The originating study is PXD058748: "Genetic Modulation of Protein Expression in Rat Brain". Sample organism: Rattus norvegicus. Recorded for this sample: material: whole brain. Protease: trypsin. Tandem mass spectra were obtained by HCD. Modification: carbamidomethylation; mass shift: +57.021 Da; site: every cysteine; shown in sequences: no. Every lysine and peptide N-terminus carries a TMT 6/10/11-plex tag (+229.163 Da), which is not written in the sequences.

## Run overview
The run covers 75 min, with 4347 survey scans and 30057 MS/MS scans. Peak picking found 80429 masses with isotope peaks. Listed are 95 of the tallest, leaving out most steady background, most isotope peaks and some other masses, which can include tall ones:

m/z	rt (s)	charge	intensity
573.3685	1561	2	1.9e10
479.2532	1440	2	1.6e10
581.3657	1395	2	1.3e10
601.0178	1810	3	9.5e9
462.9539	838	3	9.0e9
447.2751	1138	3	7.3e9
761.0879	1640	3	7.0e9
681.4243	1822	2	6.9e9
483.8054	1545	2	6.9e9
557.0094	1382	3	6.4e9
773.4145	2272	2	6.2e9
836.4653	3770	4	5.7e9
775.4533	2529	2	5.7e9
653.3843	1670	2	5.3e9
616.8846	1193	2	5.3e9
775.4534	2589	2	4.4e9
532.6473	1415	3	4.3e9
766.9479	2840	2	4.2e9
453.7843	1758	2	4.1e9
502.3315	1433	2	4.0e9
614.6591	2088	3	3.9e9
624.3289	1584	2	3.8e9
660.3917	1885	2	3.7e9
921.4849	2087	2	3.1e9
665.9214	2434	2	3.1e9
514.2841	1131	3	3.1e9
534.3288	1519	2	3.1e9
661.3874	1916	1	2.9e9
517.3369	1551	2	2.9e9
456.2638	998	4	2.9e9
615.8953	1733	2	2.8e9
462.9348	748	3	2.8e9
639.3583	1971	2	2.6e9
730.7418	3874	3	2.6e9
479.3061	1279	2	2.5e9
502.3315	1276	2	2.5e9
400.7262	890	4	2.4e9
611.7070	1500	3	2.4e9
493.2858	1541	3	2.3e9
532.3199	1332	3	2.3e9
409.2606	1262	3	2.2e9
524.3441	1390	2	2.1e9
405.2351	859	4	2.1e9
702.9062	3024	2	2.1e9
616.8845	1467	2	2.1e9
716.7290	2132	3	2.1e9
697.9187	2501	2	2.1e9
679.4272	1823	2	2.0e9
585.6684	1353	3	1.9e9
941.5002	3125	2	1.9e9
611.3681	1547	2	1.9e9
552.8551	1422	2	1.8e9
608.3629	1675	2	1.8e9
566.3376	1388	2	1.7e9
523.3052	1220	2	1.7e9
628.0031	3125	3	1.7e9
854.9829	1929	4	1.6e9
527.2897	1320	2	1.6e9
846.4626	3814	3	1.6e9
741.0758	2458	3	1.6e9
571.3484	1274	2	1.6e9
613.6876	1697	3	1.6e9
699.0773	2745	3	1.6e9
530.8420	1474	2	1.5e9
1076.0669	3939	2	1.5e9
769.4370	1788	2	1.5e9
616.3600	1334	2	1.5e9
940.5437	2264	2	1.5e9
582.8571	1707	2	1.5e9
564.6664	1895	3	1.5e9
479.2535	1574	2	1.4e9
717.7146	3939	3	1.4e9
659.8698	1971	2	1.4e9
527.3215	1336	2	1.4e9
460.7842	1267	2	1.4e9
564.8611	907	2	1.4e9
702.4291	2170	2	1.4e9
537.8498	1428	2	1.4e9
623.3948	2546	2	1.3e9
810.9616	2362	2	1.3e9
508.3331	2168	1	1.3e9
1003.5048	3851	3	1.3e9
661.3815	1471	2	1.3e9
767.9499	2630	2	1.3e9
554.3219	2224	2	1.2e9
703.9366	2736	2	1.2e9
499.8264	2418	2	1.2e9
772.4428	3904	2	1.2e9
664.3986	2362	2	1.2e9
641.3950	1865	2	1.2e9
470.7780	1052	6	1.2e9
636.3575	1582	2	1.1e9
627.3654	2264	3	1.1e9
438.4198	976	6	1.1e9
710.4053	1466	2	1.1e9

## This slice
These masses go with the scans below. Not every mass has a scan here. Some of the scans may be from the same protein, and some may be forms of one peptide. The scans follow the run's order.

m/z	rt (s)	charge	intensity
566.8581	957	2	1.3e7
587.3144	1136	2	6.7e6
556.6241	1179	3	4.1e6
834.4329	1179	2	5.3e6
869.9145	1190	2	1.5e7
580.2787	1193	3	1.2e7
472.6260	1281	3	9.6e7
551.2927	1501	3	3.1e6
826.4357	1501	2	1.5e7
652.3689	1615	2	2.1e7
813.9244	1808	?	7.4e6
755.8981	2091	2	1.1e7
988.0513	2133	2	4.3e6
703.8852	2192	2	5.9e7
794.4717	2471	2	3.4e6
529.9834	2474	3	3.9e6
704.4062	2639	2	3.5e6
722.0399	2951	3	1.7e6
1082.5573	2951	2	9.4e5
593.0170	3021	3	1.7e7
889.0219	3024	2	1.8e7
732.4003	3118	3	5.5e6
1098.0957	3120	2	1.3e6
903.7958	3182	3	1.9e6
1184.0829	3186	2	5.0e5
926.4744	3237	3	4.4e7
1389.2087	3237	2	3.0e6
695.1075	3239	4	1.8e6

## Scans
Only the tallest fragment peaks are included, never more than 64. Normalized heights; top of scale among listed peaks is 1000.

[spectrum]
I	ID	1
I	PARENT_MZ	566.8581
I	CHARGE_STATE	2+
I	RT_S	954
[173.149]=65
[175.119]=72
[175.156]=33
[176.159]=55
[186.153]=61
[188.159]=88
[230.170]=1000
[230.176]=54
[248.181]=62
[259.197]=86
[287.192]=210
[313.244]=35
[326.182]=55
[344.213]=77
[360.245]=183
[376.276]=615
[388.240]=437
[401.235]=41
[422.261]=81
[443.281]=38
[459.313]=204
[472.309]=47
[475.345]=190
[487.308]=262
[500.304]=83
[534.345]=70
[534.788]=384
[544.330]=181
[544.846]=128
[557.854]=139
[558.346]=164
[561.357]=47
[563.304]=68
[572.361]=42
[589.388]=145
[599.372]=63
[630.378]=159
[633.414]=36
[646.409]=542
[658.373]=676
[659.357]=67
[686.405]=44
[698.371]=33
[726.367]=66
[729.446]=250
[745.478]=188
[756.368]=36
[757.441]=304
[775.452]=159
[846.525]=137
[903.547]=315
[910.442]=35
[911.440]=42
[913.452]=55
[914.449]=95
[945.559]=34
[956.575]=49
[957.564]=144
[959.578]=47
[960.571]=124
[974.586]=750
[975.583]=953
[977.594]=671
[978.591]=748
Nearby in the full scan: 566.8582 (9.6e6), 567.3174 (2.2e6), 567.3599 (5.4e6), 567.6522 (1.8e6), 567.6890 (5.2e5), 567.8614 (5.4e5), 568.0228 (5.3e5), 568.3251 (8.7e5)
Candidate: GTVGNVK (confidence 99%)
Protein: 17S U2 SnRNP complex component HTATSF1 (Htatsf1, A6KSQ2)
Fragment matches: 376.28 y1+ | 475.35 y2+ | 589.39 y3+ | 646.41 y4+ | 745.48 y5+ | 846.53 y6+ | 287.19 b1+ | 388.24 b2+ | 487.31 b3+ | 544.33 b4+ | 658.37 b5+ | 757.44 b6+ | 572.36 y3-NH3+ | 259.20 a1+ | 360.25 a2+ | 459.31 a3+ | 630.38 a5+ | 729.45 a6+ | 557.85 p-H2O++ | 558.35 p-NH3++ | 230.17 intact tag

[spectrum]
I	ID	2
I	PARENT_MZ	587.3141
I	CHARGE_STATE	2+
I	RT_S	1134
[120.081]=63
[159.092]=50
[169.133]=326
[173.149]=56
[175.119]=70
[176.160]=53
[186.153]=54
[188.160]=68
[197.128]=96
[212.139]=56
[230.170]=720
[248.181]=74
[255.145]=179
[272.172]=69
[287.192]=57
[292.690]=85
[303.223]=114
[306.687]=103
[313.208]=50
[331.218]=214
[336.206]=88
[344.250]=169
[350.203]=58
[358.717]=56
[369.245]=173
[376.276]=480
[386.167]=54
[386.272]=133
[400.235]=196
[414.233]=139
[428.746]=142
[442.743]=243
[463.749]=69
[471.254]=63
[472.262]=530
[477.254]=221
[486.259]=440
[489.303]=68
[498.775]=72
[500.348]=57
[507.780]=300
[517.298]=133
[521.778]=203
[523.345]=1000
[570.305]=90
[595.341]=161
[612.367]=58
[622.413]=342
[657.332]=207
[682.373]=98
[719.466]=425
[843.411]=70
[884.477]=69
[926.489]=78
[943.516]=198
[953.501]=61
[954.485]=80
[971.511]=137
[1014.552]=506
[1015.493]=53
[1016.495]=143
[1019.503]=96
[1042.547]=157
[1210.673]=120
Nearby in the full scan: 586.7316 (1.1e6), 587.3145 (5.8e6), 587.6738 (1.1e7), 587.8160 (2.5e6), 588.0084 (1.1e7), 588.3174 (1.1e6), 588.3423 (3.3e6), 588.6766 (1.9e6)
Candidate: TWPGSGSPR (confidence 90%)
Protein: Diacylglycerol kinase theta (Dgkq, D3ZEY4)
Fragment matches: 175.12 y1+ | 272.17 y2+ | 657.33 y7+ | 843.41 y8+ | 331.22 b1+ | 517.30 b2+ | 255.15 y2-NH3+ | 303.22 a1+ | 489.30 a2+ | 159.09 Imm-W | 230.17 intact tag
Looks chimeric with: RPESQGSAPVFK [z=3] - 376.28 y1+ | 523.35 y2+ | 612.37 b3+ | 622.41 y3+ | 719.47 y4+ | 884.48 b6+ | 971.51 b7+ | 1042.55 b8+

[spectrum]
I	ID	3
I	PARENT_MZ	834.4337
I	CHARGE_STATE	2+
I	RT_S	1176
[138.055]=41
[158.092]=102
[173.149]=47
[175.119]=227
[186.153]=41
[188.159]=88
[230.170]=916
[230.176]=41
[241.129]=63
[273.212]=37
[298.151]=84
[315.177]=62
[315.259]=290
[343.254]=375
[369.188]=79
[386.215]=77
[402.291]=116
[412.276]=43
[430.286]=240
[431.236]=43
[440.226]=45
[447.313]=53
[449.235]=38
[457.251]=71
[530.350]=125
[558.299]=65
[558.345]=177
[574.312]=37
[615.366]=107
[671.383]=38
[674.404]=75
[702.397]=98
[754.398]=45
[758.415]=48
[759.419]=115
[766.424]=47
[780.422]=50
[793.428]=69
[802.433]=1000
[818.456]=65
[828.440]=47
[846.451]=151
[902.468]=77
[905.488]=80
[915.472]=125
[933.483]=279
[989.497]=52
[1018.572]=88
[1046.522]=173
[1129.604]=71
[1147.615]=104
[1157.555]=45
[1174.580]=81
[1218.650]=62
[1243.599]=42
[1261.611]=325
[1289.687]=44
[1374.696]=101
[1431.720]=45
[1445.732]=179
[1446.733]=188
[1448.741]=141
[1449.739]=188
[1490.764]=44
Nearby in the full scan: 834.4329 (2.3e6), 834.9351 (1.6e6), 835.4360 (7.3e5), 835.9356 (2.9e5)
Candidate: LSQGSGSSITAAGM(+15.99)R (confidence 99%)
Protein: Ras/Rap GTPase-activating protein SynGAP (Syngap1, Q9QUH6)
Fragment matches: 175.12 y1+ | 343.25 b1+ | 430.29 b2+ | 558.35 b3+ | 615.37 b4+ | 702.40 b5+ | 759.42 b6+ | 846.45 b7+ | 933.48 b8+ | 1147.62 b10+ | 1218.65 b11+ | 1289.69 b12+ | 158.09 y1-NH3+ | 315.18 y3-CH4SO+ | 386.22 y4-CH4SO+ | 457.25 y5-CH4SO+ | 558.30 y6-CH4SO+ | 671.38 y7-CH4SO+ | 758.42 y8-CH4SO+ | 902.47 y10-CH4SO+ | 989.50 y11-CH4SO+ | 1046.52 y12-CH4SO+ | 1174.58 y13-CH4SO+ | 1261.61 y14-CH4SO+ | 412.28 b2-H2O+ | 828.44 b7-H2O+ | 915.47 b8-H2O+ | 1129.60 b10-H2O+ | 315.26 a1+ | 402.29 a2+ | 530.35 a3+ | 674.40 a5+ | 818.46 a7+ | 905.49 a8+ | 802.43 p-CH4SO++ | 230.17 intact tag

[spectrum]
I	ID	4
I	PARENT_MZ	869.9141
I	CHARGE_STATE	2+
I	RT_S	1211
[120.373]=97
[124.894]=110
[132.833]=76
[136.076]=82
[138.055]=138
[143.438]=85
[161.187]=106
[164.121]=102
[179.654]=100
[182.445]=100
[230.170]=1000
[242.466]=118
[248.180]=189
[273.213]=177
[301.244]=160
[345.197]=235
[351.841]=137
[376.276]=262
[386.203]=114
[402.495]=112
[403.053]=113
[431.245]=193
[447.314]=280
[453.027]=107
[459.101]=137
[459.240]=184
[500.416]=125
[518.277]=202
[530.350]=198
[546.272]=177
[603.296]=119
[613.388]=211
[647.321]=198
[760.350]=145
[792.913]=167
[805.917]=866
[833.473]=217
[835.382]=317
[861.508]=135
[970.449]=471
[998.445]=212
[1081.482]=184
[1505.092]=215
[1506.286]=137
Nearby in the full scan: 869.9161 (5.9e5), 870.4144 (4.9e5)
Candidate: DNSTMGYM(+15.99)M(+15.99)AK (confidence 99%)
Protein: Heat shock protein HSP 90-beta (Hsp90ab1, P34058)
Fragment matches: 376.28 y1+ | 447.31 y2+ | 345.20 b1+ | 459.24 b2+ | 546.27 b3+ | 647.32 b4+ | 835.38 b6+ | 998.45 b7+ | 530.35 y3-CH4SO+ | 760.35 b5-H2O+ | 1081.48 b8-CH4SO+ | 431.25 a2+ | 518.28 a3+ | 970.45 a7+ | 136.08 Imm-Y | 230.17 intact tag

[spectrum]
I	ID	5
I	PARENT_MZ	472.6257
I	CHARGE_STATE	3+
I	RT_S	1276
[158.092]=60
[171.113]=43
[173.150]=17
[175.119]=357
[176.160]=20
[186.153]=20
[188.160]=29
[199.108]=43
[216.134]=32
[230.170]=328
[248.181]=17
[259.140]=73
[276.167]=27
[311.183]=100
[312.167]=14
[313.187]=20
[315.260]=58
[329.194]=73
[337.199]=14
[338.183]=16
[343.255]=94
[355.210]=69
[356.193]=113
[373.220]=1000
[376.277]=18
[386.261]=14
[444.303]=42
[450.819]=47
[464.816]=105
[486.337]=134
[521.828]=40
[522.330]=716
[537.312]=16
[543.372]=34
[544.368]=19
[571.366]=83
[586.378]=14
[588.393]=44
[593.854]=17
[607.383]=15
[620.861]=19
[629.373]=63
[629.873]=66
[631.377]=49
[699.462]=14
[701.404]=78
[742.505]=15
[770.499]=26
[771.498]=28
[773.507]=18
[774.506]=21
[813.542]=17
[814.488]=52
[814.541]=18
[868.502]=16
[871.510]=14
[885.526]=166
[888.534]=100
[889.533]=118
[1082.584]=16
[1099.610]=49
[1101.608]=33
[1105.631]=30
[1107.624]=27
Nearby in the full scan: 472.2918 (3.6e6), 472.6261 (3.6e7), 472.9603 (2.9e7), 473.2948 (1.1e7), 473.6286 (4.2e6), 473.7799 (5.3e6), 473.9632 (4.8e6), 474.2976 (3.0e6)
Candidate: LEVKDPTR (confidence 99%)
Protein: Neurofascin (Nfasc, P97685)
Fragment matches: 175.12 y1+ | 276.17 y2+ | 373.22 y3+ | 537.31 y7++ | 343.26 b1+ | 571.37 b3+ | 464.82 b4++ | 522.33 b5++ | 158.09 y1-NH3+ | 259.14 y2-NH3+ | 355.21 y3-H2O+ | 356.19 y3-NH3+ | 315.26 a1+ | 444.30 a2+ | 543.37 a3+ | 171.11 internal PT-CO | 199.11 internal PT | 586.38 internal EVK | 701.40 internal EVKD | 230.17 intact tag

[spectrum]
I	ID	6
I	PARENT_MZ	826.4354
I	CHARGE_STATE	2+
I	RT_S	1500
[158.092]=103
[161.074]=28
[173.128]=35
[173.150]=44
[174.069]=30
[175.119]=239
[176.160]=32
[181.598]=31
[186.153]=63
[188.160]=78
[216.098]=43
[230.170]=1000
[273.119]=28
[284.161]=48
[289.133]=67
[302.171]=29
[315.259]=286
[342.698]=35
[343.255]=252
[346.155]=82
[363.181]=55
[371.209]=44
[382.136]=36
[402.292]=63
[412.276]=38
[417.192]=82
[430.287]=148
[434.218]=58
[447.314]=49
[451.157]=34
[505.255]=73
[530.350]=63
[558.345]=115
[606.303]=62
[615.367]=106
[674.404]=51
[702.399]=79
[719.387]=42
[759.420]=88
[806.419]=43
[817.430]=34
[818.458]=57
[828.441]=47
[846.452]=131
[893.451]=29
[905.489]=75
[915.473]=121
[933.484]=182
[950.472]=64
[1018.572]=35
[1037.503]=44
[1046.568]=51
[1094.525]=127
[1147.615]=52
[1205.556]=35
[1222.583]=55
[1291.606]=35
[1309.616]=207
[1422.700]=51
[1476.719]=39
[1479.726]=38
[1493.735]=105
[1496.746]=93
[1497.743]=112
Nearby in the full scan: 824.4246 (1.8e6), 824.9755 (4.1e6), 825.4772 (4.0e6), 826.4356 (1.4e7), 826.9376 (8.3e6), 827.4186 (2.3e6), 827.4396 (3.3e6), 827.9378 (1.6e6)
Compared with scan 3, this peptide measures about 16.00 Da lighter. Shared peaks include that scan's b3+, b4+, b5+, b6+, b7+, b8+, b10+ and y1+.
Candidate: LSQGSGSSITAAGMR (confidence 99%)
Protein: Ras/Rap GTPase-activating protein SynGAP (Syngap1, Q9QUH6)
Fragment matches: 175.12 y1+ | 363.18 y3+ | 434.22 y4+ | 505.26 y5+ | 606.30 y6+ | 719.39 y7+ | 806.42 y8+ | 893.45 y9+ | 950.47 y10+ | 1037.50 y11+ | 1094.53 y12+ | 1222.58 y13+ | 1309.62 y14+ | 343.26 b1+ | 430.29 b2+ | 558.35 b3+ | 615.37 b4+ | 702.40 b5+ | 759.42 b6+ | 846.45 b7+ | 933.48 b8+ | 1046.57 b9+ | 1147.62 b10+ | 158.09 y1-NH3+ | 289.13 y2-NH3+ | 346.16 y3-NH3+ | 417.19 y4-NH3+ | 1205.56 y13-NH3+ | 1291.61 y14-H2O+ | 412.28 b2-H2O+ | 828.44 b7-H2O+ | 915.47 b8-H2O+ | 315.26 a1+ | 402.29 a2+ | 530.35 a3+ | 674.40 a5+ | 818.46 a7+ | 905.49 a8+ | 1018.57 a9+ | 817.43 p-H2O++ | 216.10 internal SQ | 273.12 internal SQG | 284.16 internal SIT-H2O | 302.17 internal SIT | 230.17 intact tag

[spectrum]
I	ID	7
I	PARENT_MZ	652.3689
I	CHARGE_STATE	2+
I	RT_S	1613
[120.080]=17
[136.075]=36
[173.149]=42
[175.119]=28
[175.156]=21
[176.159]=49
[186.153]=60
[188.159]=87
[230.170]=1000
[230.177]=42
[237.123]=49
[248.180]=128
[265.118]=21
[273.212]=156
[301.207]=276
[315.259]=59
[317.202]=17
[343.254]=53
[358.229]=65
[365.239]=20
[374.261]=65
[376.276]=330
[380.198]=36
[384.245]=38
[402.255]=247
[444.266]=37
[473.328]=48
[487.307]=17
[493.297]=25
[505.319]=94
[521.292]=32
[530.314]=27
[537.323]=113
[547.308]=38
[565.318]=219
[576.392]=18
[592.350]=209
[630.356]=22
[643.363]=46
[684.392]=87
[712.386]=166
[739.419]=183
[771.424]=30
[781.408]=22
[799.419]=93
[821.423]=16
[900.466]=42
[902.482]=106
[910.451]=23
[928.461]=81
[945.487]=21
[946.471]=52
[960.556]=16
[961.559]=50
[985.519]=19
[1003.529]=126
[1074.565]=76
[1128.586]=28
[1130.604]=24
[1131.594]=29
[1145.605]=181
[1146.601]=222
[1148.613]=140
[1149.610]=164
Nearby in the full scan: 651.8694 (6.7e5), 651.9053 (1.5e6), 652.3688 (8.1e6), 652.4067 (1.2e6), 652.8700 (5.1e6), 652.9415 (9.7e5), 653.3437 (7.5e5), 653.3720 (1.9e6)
Candidate: ATYFSEK (confidence 99%)
Protein: COMM domain containing 7 (Commd7, A0ABK0LV51)
Fragment matches: 376.28 y1+ | 505.32 y2+ | 592.35 y3+ | 739.42 y4+ | 902.48 y5+ | 1003.53 y6+ | 301.21 b1+ | 402.26 b2+ | 565.32 b3+ | 712.39 b4+ | 799.42 b5+ | 928.46 b6+ | 487.31 y2-H2O+ | 985.52 y6-H2O+ | 384.25 b2-H2O+ | 547.31 b3-H2O+ | 781.41 b5-H2O+ | 910.45 b6-H2O+ | 273.21 a1+ | 374.26 a2+ | 537.32 a3+ | 684.39 a4+ | 771.42 a5+ | 900.47 a6+ | 643.36 p-H2O++ | 237.12 internal TY-CO | 265.12 internal TY | 120.08 Imm-F | 136.08 Imm-Y | 230.17 intact tag

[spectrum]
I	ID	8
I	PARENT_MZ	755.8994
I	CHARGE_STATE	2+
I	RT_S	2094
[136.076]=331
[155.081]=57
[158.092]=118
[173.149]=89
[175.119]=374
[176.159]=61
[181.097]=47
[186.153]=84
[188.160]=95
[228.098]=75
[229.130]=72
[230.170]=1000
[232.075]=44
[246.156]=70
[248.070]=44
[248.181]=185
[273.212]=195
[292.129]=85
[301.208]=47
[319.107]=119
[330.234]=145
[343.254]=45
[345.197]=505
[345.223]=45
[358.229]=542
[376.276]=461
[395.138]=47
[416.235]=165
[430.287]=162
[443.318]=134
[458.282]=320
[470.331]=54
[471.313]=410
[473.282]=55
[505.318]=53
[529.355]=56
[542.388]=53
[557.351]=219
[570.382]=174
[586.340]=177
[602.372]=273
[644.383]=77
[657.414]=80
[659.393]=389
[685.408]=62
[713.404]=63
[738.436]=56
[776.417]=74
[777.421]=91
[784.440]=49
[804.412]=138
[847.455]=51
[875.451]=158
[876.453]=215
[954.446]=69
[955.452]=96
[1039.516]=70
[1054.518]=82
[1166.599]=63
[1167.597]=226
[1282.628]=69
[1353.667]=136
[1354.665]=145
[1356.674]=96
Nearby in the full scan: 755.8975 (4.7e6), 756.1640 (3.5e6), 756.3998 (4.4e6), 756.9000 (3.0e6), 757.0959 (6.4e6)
Candidate: DLVSCAYQVAR (confidence 99%)
Protein: Fibroblast growth factor receptor 1 (Fgfr1, Q04589)
Fragment matches: 175.12 y1+ | 246.16 y2+ | 345.22 y3+ | 473.28 y4+ | 954.45 y8+ | 1166.60 y10+ | 345.20 b1+ | 458.28 b2+ | 557.35 b3+ | 644.38 b4+ | 804.41 b5+ | 875.45 b6+ | 158.09 y1-NH3+ | 229.13 y2-NH3+ | 430.29 a2+ | 529.36 a3+ | 776.42 a5+ | 847.46 a6+ | 319.11 internal SCA | 395.14 internal CAY | 136.08 Imm-Y | 230.17 intact tag

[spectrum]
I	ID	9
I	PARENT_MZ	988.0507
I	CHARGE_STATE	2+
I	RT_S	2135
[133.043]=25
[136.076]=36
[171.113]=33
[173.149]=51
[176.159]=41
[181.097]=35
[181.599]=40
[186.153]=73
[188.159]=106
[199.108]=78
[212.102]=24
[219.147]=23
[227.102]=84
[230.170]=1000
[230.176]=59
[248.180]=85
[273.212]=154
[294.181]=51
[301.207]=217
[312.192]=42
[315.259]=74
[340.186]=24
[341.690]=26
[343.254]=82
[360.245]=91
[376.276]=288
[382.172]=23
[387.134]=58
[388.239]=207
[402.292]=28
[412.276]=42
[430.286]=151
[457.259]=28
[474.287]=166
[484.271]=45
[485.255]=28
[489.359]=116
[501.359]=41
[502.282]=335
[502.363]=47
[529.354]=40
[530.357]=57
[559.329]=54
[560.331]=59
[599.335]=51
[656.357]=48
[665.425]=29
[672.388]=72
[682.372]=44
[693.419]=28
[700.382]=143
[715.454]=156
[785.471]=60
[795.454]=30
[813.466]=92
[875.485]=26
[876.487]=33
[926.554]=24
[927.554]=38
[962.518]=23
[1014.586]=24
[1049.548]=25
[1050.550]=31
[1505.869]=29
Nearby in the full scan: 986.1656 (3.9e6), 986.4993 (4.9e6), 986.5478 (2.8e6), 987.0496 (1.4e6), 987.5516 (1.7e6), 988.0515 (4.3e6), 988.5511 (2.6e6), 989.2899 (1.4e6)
Candidate: ASNPTLLSSCPEIK (confidence 99%)
Protein: Pyridoxal phosphate homeostasis protein (Plpbp, A0ABK0LN13)
Fragment matches: 376.28 y1+ | 489.36 y2+ | 715.45 y4+ | 875.49 y5+ | 962.52 y6+ | 1049.55 y7+ | 301.21 b1+ | 388.24 b2+ | 502.28 b3+ | 599.34 b4+ | 700.38 b5+ | 813.47 b6+ | 926.55 b7+ | 484.27 b3-H2O+ | 485.26 b3-NH3+ | 682.37 b5-H2O+ | 795.45 b6-H2O+ | 273.21 a1+ | 360.25 a2+ | 474.29 a3+ | 672.39 a5+ | 785.47 a6+ | 171.11 internal PT-CO | 181.10 internal PT-H2O | 199.11 internal PT | 212.10 internal NP | 227.10 internal PE | 294.18 internal PTL-H2O | 312.19 internal PTL | 340.19 internal PEI | 387.13 internal CPE | 133.04 Imm-C(cam) | 230.17 intact tag | 1050.55 y7+ isotope

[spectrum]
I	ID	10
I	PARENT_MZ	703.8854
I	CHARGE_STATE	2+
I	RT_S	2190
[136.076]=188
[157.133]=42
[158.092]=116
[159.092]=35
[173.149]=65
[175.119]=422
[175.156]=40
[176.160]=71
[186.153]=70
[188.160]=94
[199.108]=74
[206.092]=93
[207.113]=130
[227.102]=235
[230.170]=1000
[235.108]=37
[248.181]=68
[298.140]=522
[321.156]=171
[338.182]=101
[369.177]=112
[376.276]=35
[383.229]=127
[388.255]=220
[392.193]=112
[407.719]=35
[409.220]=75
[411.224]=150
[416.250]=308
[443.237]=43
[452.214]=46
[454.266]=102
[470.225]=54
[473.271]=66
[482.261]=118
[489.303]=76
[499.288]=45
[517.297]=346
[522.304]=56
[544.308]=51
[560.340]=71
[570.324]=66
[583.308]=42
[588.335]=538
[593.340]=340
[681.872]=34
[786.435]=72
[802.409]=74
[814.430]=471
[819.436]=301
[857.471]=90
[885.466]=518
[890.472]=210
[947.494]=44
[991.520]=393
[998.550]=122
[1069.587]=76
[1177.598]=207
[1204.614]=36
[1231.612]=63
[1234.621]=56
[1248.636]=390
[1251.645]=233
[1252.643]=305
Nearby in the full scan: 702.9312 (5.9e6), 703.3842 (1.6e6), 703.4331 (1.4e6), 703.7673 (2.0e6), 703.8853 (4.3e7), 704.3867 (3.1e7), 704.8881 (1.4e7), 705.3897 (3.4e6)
Candidate: WTAPEAIAYR (confidence 99%)
Protein: receptor protein-tyrosine kinase (Epha4, D3ZZK3) (or a close relative)
Fragment matches: 175.12 y1+ | 338.18 y2+ | 409.22 y3+ | 522.30 y4+ | 593.34 y5+ | 819.44 y7+ | 890.47 y8+ | 991.52 y9+ | 416.25 b1+ | 517.30 b2+ | 588.34 b3+ | 814.43 b5+ | 885.47 b6+ | 998.55 b7+ | 1069.59 b8+ | 158.09 y1-NH3+ | 321.16 y2-NH3+ | 392.19 y3-NH3+ | 802.41 y7-NH3+ | 499.29 b2-H2O+ | 570.32 b3-H2O+ | 388.26 a1+ | 489.30 a2+ | 560.34 a3+ | 786.44 a5+ | 857.47 a6+ | 199.11 internal PE-CO | 207.11 internal AY-CO | 227.10 internal PE | 235.11 internal AY | 298.14 internal APE | 369.18 internal APEA | 411.22 internal PEAI | 482.26 internal PEAIA | 136.08 Imm-Y | 159.09 Imm-W | 230.17 intact tag

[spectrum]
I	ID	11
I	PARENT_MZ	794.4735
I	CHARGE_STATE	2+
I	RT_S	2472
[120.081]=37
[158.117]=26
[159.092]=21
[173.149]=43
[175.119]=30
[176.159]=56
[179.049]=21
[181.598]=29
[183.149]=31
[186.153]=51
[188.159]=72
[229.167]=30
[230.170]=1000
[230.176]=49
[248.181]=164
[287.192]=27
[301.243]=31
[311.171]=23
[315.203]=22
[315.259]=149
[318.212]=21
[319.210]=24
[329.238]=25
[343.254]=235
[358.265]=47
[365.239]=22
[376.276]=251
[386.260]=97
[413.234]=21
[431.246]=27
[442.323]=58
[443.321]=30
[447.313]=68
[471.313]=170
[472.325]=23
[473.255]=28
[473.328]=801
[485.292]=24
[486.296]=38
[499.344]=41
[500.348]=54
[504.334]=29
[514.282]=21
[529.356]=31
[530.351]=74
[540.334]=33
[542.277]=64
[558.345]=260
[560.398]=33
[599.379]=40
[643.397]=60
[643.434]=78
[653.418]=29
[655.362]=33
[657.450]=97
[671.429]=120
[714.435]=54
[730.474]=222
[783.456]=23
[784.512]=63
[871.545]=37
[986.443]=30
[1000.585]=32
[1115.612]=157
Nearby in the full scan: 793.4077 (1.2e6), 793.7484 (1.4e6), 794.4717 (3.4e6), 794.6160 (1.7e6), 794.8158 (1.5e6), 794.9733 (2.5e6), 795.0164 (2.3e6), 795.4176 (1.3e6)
Candidate: IQSILSEDPK (confidence 99%)
Protein: Serum paraoxonase/arylesterase 1 (Pon1, P55159)
Fragment matches: 376.28 y1+ | 473.33 y2+ | 343.25 b1+ | 471.31 b2+ | 558.35 b3+ | 671.43 b4+ | 784.51 b5+ | 871.55 b6+ | 1000.59 b7+ | 1115.61 b8+ | 358.27 y1-H2O+ | 540.33 b3-H2O+ | 653.42 b4-H2O+ | 315.26 a1+ | 443.32 a2+ | 530.35 a3+ | 643.43 a4+ | 230.17 intact tag

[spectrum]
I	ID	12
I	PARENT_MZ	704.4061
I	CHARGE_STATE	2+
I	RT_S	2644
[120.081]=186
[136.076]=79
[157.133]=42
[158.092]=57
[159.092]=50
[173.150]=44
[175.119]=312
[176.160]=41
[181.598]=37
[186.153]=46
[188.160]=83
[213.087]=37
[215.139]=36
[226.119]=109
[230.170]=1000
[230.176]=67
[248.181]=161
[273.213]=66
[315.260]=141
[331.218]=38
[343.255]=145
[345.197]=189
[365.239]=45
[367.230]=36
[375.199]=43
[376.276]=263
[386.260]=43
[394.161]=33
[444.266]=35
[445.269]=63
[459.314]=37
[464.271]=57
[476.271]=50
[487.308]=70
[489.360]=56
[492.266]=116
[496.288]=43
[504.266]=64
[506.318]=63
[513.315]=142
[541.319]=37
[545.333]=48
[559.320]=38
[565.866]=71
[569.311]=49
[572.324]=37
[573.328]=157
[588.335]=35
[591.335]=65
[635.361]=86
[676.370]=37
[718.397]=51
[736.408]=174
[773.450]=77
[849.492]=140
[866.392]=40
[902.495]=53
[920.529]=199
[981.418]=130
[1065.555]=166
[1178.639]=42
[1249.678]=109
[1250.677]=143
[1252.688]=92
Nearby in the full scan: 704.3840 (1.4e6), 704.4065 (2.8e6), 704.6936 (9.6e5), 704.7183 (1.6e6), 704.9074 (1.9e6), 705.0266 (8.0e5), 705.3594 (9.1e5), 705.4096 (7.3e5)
Candidate: IYETLALAER (confidence 99%)
Protein: Lariat debranching enzyme (Dbr1, A6I2E0)
Fragment matches: 175.12 y1+ | 375.20 y3+ | 559.32 y5+ | 773.45 y7+ | 902.50 y8+ | 1065.56 y9+ | 343.26 b1+ | 506.32 b2+ | 635.36 b3+ | 736.41 b4+ | 849.49 b5+ | 920.53 b6+ | 158.09 y1-NH3+ | 718.40 b4-H2O+ | 315.26 a1+ | 394.16 internal YET | 136.08 Imm-Y | 230.17 intact tag

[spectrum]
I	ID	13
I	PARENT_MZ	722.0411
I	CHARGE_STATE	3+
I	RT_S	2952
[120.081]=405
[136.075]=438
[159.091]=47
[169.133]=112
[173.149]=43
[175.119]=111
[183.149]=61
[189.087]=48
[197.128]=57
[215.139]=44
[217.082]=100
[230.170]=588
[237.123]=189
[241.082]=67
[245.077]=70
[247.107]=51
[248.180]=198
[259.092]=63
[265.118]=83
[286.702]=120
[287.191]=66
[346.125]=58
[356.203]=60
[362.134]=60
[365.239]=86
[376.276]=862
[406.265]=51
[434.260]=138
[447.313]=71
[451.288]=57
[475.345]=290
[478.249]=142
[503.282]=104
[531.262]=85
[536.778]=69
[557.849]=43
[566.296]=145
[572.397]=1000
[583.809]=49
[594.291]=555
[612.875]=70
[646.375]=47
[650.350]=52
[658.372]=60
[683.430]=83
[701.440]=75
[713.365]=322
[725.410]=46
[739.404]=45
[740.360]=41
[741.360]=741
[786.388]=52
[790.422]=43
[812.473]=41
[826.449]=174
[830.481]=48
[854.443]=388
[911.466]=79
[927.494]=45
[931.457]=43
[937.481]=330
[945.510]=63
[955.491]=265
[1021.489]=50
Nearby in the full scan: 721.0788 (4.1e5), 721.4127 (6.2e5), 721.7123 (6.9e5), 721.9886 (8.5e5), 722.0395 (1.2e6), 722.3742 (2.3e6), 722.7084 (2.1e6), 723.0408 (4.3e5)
Candidate: GFCFITYTDEEPVK (confidence 99%)
Protein: Heterogeneous nuclear ribonucleoprotein D-like (Hnrnpdl, Q3SWU3)
Fragment matches: 376.28 y1+ | 475.35 y2+ | 572.40 y3+ | 286.70 y3++ | 701.44 y4+ | 830.48 y5+ | 945.51 y6+ | 287.19 b1+ | 434.26 b2+ | 594.29 b3+ | 741.36 b4+ | 854.44 b5+ | 955.49 b6+ | 683.43 y4-H2O+ | 812.47 y5-H2O+ | 927.49 y6-H2O+ | 937.48 b6-H2O+ | 406.27 a2+ | 566.30 a3+ | 713.37 a4+ | 826.45 a5+ | 169.13 internal PV-CO | 189.09 internal TD-CO | 197.13 internal PV | 215.14 internal IT | 217.08 internal TD | 237.12 internal TY-CO | 241.08 internal EE-H2O | 245.08 internal DE | 247.11 internal TY-H2O | 259.09 internal EE | 265.12 internal TY | 346.13 internal TDE | 120.08 Imm-F | 136.08 Imm-Y | 230.17 intact tag

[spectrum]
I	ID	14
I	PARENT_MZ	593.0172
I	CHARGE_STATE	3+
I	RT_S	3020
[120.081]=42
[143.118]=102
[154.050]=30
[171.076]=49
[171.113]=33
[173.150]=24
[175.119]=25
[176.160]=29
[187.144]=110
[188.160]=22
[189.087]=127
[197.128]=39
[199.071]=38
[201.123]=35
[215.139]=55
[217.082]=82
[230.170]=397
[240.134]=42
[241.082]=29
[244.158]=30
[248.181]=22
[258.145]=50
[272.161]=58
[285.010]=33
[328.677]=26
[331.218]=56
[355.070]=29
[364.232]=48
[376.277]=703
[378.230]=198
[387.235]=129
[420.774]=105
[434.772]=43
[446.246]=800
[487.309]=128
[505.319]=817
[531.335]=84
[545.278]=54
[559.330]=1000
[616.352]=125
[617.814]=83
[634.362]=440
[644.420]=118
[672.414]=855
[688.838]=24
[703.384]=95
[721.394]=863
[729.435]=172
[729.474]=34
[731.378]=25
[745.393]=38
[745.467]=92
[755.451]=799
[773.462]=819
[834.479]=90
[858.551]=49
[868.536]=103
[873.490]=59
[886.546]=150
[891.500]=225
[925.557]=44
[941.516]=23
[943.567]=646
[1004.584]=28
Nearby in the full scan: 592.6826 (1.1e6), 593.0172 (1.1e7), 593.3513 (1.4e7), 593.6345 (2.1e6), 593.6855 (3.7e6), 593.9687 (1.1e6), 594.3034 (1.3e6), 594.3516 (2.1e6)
Candidate: TDLLTLGLSEEK (confidence 99%)
Protein: COMM domain containing 7 (Commd7, A0ABK0LV51)
Fragment matches: 376.28 y1+ | 505.32 y2+ | 634.36 y3+ | 721.39 y4+ | 834.48 y5+ | 891.50 y6+ | 1004.58 y7+ | 331.22 b1+ | 446.25 b2+ | 559.33 b3+ | 672.41 b4+ | 773.46 b5+ | 886.55 b6+ | 943.57 b7+ | 487.31 y2-H2O+ | 244.16 y2-H2O++ | 616.35 y3-H2O+ | 703.38 y4-H2O+ | 873.49 y6-H2O+ | 755.45 b5-H2O+ | 868.54 b6-H2O+ | 925.56 b7-H2O+ | 531.34 a3+ | 644.42 a4+ | 745.47 a5+ | 858.55 a6+ | 143.12 internal LG-CO | 171.11 internal LG | 187.14 internal LT-CO | 189.09 internal SE-CO | 197.13 internal LT-H2O | 199.07 internal SE-H2O | 201.12 internal LS | 215.14 internal LT | 217.08 internal SE | 240.13 internal GLS-H2O | 258.15 internal GLS | 272.16 internal TLG | 230.17 intact tag

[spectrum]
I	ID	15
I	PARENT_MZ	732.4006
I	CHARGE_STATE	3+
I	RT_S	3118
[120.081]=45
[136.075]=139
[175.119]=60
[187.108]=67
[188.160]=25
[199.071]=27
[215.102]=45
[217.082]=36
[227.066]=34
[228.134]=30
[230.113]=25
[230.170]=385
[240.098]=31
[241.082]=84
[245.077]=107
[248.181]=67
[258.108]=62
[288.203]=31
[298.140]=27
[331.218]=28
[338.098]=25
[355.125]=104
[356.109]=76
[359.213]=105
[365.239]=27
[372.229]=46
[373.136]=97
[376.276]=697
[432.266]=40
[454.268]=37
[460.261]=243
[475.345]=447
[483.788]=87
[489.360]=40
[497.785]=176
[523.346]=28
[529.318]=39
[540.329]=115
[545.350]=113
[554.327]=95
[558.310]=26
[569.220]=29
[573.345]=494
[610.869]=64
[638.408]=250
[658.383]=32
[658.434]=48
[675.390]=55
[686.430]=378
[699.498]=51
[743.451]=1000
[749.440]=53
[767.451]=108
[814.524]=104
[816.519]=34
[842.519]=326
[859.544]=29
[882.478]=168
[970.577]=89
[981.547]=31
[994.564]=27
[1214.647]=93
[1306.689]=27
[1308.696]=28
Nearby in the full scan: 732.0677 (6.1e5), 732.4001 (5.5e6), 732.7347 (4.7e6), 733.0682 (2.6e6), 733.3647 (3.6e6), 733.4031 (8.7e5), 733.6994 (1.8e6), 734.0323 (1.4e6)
Candidate: ETLLGVQEDVDEYVK (confidence 99%)
Protein: Reticulocalbin-2 (Rcn2, Q62703)
Fragment matches: 376.28 y1+ | 475.35 y2+ | 638.41 y3+ | 767.45 y4+ | 882.48 y5+ | 981.55 y6+ | 359.21 b1+ | 460.26 b2+ | 573.35 b3+ | 686.43 b4+ | 743.45 b5+ | 842.52 b6+ | 970.58 b7+ | 1214.65 b9+ | 749.44 y4-H2O+ | 331.22 a1+ | 432.27 a2+ | 545.35 a3+ | 658.43 a4+ | 814.52 a6+ | 187.11 internal DV-CO | 215.10 internal DV | 217.08 internal ED-CO | 227.07 internal ED-H2O | 228.13 internal VQ | 230.11 internal QE-CO | 240.10 internal QE-H2O | 245.08 internal ED | 258.11 internal QE | 355.13 internal QED-H2O | 373.14 internal QED | 136.08 Imm-Y | 230.17 intact tag

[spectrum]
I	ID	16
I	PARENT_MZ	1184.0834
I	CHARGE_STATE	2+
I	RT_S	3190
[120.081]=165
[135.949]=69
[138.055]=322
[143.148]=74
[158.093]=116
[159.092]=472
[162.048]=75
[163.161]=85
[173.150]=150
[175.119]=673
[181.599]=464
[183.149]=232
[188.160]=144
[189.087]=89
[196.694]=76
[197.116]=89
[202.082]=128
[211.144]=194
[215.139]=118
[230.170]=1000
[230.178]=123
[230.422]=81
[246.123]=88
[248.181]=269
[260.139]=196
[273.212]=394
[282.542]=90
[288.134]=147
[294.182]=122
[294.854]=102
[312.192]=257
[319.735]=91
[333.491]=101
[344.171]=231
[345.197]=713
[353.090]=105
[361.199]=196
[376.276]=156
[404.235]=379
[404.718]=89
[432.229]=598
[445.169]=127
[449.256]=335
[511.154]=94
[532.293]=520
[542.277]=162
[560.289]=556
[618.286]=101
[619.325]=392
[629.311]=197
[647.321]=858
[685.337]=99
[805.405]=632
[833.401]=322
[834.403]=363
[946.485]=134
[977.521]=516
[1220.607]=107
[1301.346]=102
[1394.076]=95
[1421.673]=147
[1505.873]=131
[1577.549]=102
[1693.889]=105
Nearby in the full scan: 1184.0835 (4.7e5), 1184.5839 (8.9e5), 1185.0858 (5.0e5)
Candidate: DSQSWIGGSNEPLTGFTWR (confidence 99%)
Protein: Atlastin GTPase 2 (Atl2, A0ABK0L7Q4)
Fragment matches: 175.12 y1+ | 361.20 y2+ | 977.52 y8+ | 1220.61 y10+ | 1421.67 y13+ | 345.20 b1+ | 432.23 b2+ | 560.29 b3+ | 647.32 b4+ | 833.40 b5+ | 946.49 b6+ | 158.09 y1-NH3+ | 344.17 y2-NH3+ | 542.28 b3-H2O+ | 629.31 b4-H2O+ | 404.24 a2+ | 532.29 a3+ | 619.33 a4+ | 805.41 a5+ | 183.15 internal PL-CO | 202.08 internal SN | 211.14 internal PL | 215.14 internal LT | 260.14 internal TW-CO | 288.13 internal TW | 294.18 internal PLT-H2O | 312.19 internal PLT | 120.08 Imm-F | 159.09 Imm-W | 230.17 intact tag

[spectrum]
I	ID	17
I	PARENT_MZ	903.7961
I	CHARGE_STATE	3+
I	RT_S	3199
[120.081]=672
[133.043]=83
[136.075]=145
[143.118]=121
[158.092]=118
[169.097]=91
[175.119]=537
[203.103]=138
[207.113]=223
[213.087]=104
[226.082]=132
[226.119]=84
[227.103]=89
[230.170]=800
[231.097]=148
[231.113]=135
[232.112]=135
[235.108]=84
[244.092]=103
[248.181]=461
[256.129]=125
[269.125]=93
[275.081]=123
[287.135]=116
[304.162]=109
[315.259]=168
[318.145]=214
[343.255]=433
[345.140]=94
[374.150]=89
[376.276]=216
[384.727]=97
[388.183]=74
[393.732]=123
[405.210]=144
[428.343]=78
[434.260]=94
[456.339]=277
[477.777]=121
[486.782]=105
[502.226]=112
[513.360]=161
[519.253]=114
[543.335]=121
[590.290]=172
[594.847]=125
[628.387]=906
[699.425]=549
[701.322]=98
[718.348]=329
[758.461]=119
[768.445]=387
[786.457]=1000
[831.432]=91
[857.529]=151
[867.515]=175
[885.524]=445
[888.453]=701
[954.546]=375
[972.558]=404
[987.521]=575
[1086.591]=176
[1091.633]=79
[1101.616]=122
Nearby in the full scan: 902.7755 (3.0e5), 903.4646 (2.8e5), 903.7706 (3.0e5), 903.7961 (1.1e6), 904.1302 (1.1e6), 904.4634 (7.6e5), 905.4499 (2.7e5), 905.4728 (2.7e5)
Candidate: LLGDASVSFTENCVVGIQANTER (confidence 99%)
Protein: Fumarate hydratase, mitochondrial (Fh, P14408)
Fragment matches: 175.12 y1+ | 304.16 y2+ | 405.21 y3+ | 519.25 y4+ | 590.29 y5+ | 718.35 y6+ | 831.43 y7+ | 888.45 y8+ | 987.52 y9+ | 1086.59 y10+ | 343.26 b1+ | 456.34 b2+ | 513.36 b3+ | 628.39 b4+ | 699.43 b5+ | 786.46 b6+ | 885.52 b7+ | 972.56 b8+ | 158.09 y1-NH3+ | 287.14 y2-NH3+ | 388.18 y3-NH3+ | 502.23 y4-NH3+ | 701.32 y6-NH3+ | 768.45 b6-H2O+ | 867.52 b7-H2O+ | 954.55 b8-H2O+ | 1101.62 b9-H2O+ | 315.26 a1+ | 428.34 a2+ | 758.46 a6+ | 857.53 a7+ | 203.10 internal TE-CO | 207.11 internal SF-CO | 213.09 internal TE-H2O | 226.08 internal EN-H2O | 231.10 internal TE | 235.11 internal SF | 244.09 internal EN | 275.08 internal NC | 345.14 internal TEN | 374.15 internal NCV | 120.08 Imm-F | 133.04 Imm-C(cam) | 230.17 intact tag

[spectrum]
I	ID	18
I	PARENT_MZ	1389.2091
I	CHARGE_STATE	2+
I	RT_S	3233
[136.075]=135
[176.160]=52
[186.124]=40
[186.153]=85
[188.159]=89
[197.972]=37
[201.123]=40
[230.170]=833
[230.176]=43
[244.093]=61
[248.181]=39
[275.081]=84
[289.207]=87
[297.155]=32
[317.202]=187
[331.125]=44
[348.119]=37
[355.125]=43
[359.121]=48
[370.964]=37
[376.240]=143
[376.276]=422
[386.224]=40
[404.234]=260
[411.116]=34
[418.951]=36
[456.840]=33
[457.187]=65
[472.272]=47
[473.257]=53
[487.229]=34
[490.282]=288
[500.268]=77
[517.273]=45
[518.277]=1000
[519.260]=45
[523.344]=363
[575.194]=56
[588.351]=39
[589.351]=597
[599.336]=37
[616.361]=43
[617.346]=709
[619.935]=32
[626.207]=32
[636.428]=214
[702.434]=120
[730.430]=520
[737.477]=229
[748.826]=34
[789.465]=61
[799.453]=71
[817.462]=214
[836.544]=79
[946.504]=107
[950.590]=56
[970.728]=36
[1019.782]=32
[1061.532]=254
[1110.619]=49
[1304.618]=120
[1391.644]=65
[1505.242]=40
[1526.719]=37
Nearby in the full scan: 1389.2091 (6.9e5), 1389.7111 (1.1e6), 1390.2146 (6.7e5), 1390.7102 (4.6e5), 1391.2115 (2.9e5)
Candidate: SSNVLSEDQDSYLCNVTLFK (confidence 99%)
Protein: V-type proton ATPase subunit C 1 (Atp6v1c1, Q5FVI6)
Fragment matches: 376.28 y1+ | 523.34 y2+ | 636.43 y3+ | 737.48 y4+ | 836.54 y5+ | 950.59 y6+ | 1110.62 y7+ | 317.20 b1+ | 404.23 b2+ | 518.28 b3+ | 617.35 b4+ | 730.43 b5+ | 817.46 b6+ | 946.50 b7+ | 1061.53 b8+ | 1304.62 b10+ | 1391.64 b11+ | 386.22 b2-H2O+ | 500.27 b3-H2O+ | 599.34 b4-H2O+ | 799.45 b6-H2O+ | 289.21 a1+ | 376.24 a2+ | 490.28 a3+ | 589.35 a4+ | 702.43 a5+ | 789.47 a6+ | 201.12 internal LS | 244.09 internal DQ | 275.08 internal CN | 331.13 internal QDS | 359.12 internal DQD | 136.08 Imm-Y | 230.17 intact tag

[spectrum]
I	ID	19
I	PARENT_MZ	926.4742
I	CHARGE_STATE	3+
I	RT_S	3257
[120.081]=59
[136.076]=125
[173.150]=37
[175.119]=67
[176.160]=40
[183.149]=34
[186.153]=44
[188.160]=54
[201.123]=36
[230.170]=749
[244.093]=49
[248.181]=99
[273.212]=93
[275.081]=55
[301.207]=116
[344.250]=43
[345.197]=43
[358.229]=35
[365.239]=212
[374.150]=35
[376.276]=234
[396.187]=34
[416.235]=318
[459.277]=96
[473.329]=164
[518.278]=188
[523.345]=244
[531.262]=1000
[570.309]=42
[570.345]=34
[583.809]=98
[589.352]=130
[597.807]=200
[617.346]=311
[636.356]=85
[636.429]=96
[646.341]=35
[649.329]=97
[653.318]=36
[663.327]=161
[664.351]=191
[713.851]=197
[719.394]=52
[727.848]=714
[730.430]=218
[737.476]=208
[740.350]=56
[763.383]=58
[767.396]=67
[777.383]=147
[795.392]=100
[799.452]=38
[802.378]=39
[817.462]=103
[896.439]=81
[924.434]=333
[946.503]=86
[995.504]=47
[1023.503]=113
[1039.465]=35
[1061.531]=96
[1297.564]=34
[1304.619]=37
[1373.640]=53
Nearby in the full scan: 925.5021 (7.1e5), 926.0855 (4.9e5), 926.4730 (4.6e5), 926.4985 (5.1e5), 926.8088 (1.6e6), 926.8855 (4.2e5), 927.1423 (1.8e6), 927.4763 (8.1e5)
Same neutral mass as scan 18, in a different charge state and at about the same time. The peaks in common include that scan's b6+, b7+, b8+, b10+, y1+, y2+, y3+ and y4+.
Candidate: SSNVLSEDQDSYLCNVTLFK (confidence 99%)
Protein: V-type proton ATPase subunit C 1 (Atp6v1c1, Q5FVI6)
Fragment matches: 376.28 y1+ | 523.35 y2+ | 636.43 y3+ | 737.48 y4+ | 518.28 b3+ | 617.35 b4+ | 730.43 b5+ | 817.46 b6+ | 946.50 b7+ | 1061.53 b8+ | 1304.62 b10+ | 799.45 b6-H2O+ | 1373.64 b11-H2O+ | 589.35 a4+ | 374.15 internal CNV | 120.08 Imm-F | 136.08 Imm-Y | 230.17 intact tag

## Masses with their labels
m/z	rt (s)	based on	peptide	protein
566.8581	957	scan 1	GTVGNVK	Htatsf1
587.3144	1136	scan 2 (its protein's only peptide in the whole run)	TWPGSGSPR	Dgkq (rests on one peptide)
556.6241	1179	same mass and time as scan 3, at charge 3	LSQGSGSSITAAGM(+15.99)R	Syngap1
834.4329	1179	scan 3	LSQGSGSSITAAGM(+15.99)R	Syngap1
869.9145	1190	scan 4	DNSTMGYM(+15.99)M(+15.99)AK	Hsp90ab1
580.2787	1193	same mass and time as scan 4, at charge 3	DNSTMGYM(+15.99)M(+15.99)AK	Hsp90ab1
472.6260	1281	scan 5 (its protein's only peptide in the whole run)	LEVKDPTR	Nfasc (rests on one peptide)
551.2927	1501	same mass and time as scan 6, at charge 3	LSQGSGSSITAAGMR	Syngap1
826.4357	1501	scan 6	LSQGSGSSITAAGMR	Syngap1
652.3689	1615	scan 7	ATYFSEK	Commd7
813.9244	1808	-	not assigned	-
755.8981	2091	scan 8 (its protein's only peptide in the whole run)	DLVSCAYQVAR	Fgfr1 (rests on one peptide)
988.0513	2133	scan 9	ASNPTLLSSCPEIK	Plpbp
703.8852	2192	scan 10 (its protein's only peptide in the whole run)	WTAPEAIAYR	Epha4 (or a close relative) (rests on one peptide)
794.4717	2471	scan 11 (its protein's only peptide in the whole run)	IQSILSEDPK	Pon1 (rests on one peptide)
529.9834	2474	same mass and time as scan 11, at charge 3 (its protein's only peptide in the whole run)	IQSILSEDPK	Pon1 (rests on one peptide)
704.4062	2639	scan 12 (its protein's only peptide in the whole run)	IYETLALAER	Dbr1 (rests on one peptide)
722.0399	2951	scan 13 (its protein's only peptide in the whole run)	GFCFITYTDEEPVK	Hnrnpdl (rests on one peptide)
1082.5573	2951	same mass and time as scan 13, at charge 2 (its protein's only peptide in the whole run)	GFCFITYTDEEPVK	Hnrnpdl (rests on one peptide)
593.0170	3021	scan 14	TDLLTLGLSEEK	Commd7
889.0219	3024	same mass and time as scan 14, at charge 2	TDLLTLGLSEEK	Commd7
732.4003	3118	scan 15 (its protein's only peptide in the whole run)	ETLLGVQEDVDEYVK	Rcn2 (rests on one peptide)
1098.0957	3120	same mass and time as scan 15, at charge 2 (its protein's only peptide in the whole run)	ETLLGVQEDVDEYVK	Rcn2 (rests on one peptide)
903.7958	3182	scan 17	LLGDASVSFTENCVVGIQANTER	Fh
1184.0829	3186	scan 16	DSQSWIGGSNEPLTGFTWR	Atl2
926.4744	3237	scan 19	SSNVLSEDQDSYLCNVTLFK	Atp6v1c1
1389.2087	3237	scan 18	SSNVLSEDQDSYLCNVTLFK	Atp6v1c1
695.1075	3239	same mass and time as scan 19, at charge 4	SSNVLSEDQDSYLCNVTLFK	Atp6v1c1

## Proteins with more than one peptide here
- Scans 7 and 14: 2 peptides of COMM domain containing 7 (Commd7, A0ABK0LV51). These scans cover residues 161-179 of its 297 residues.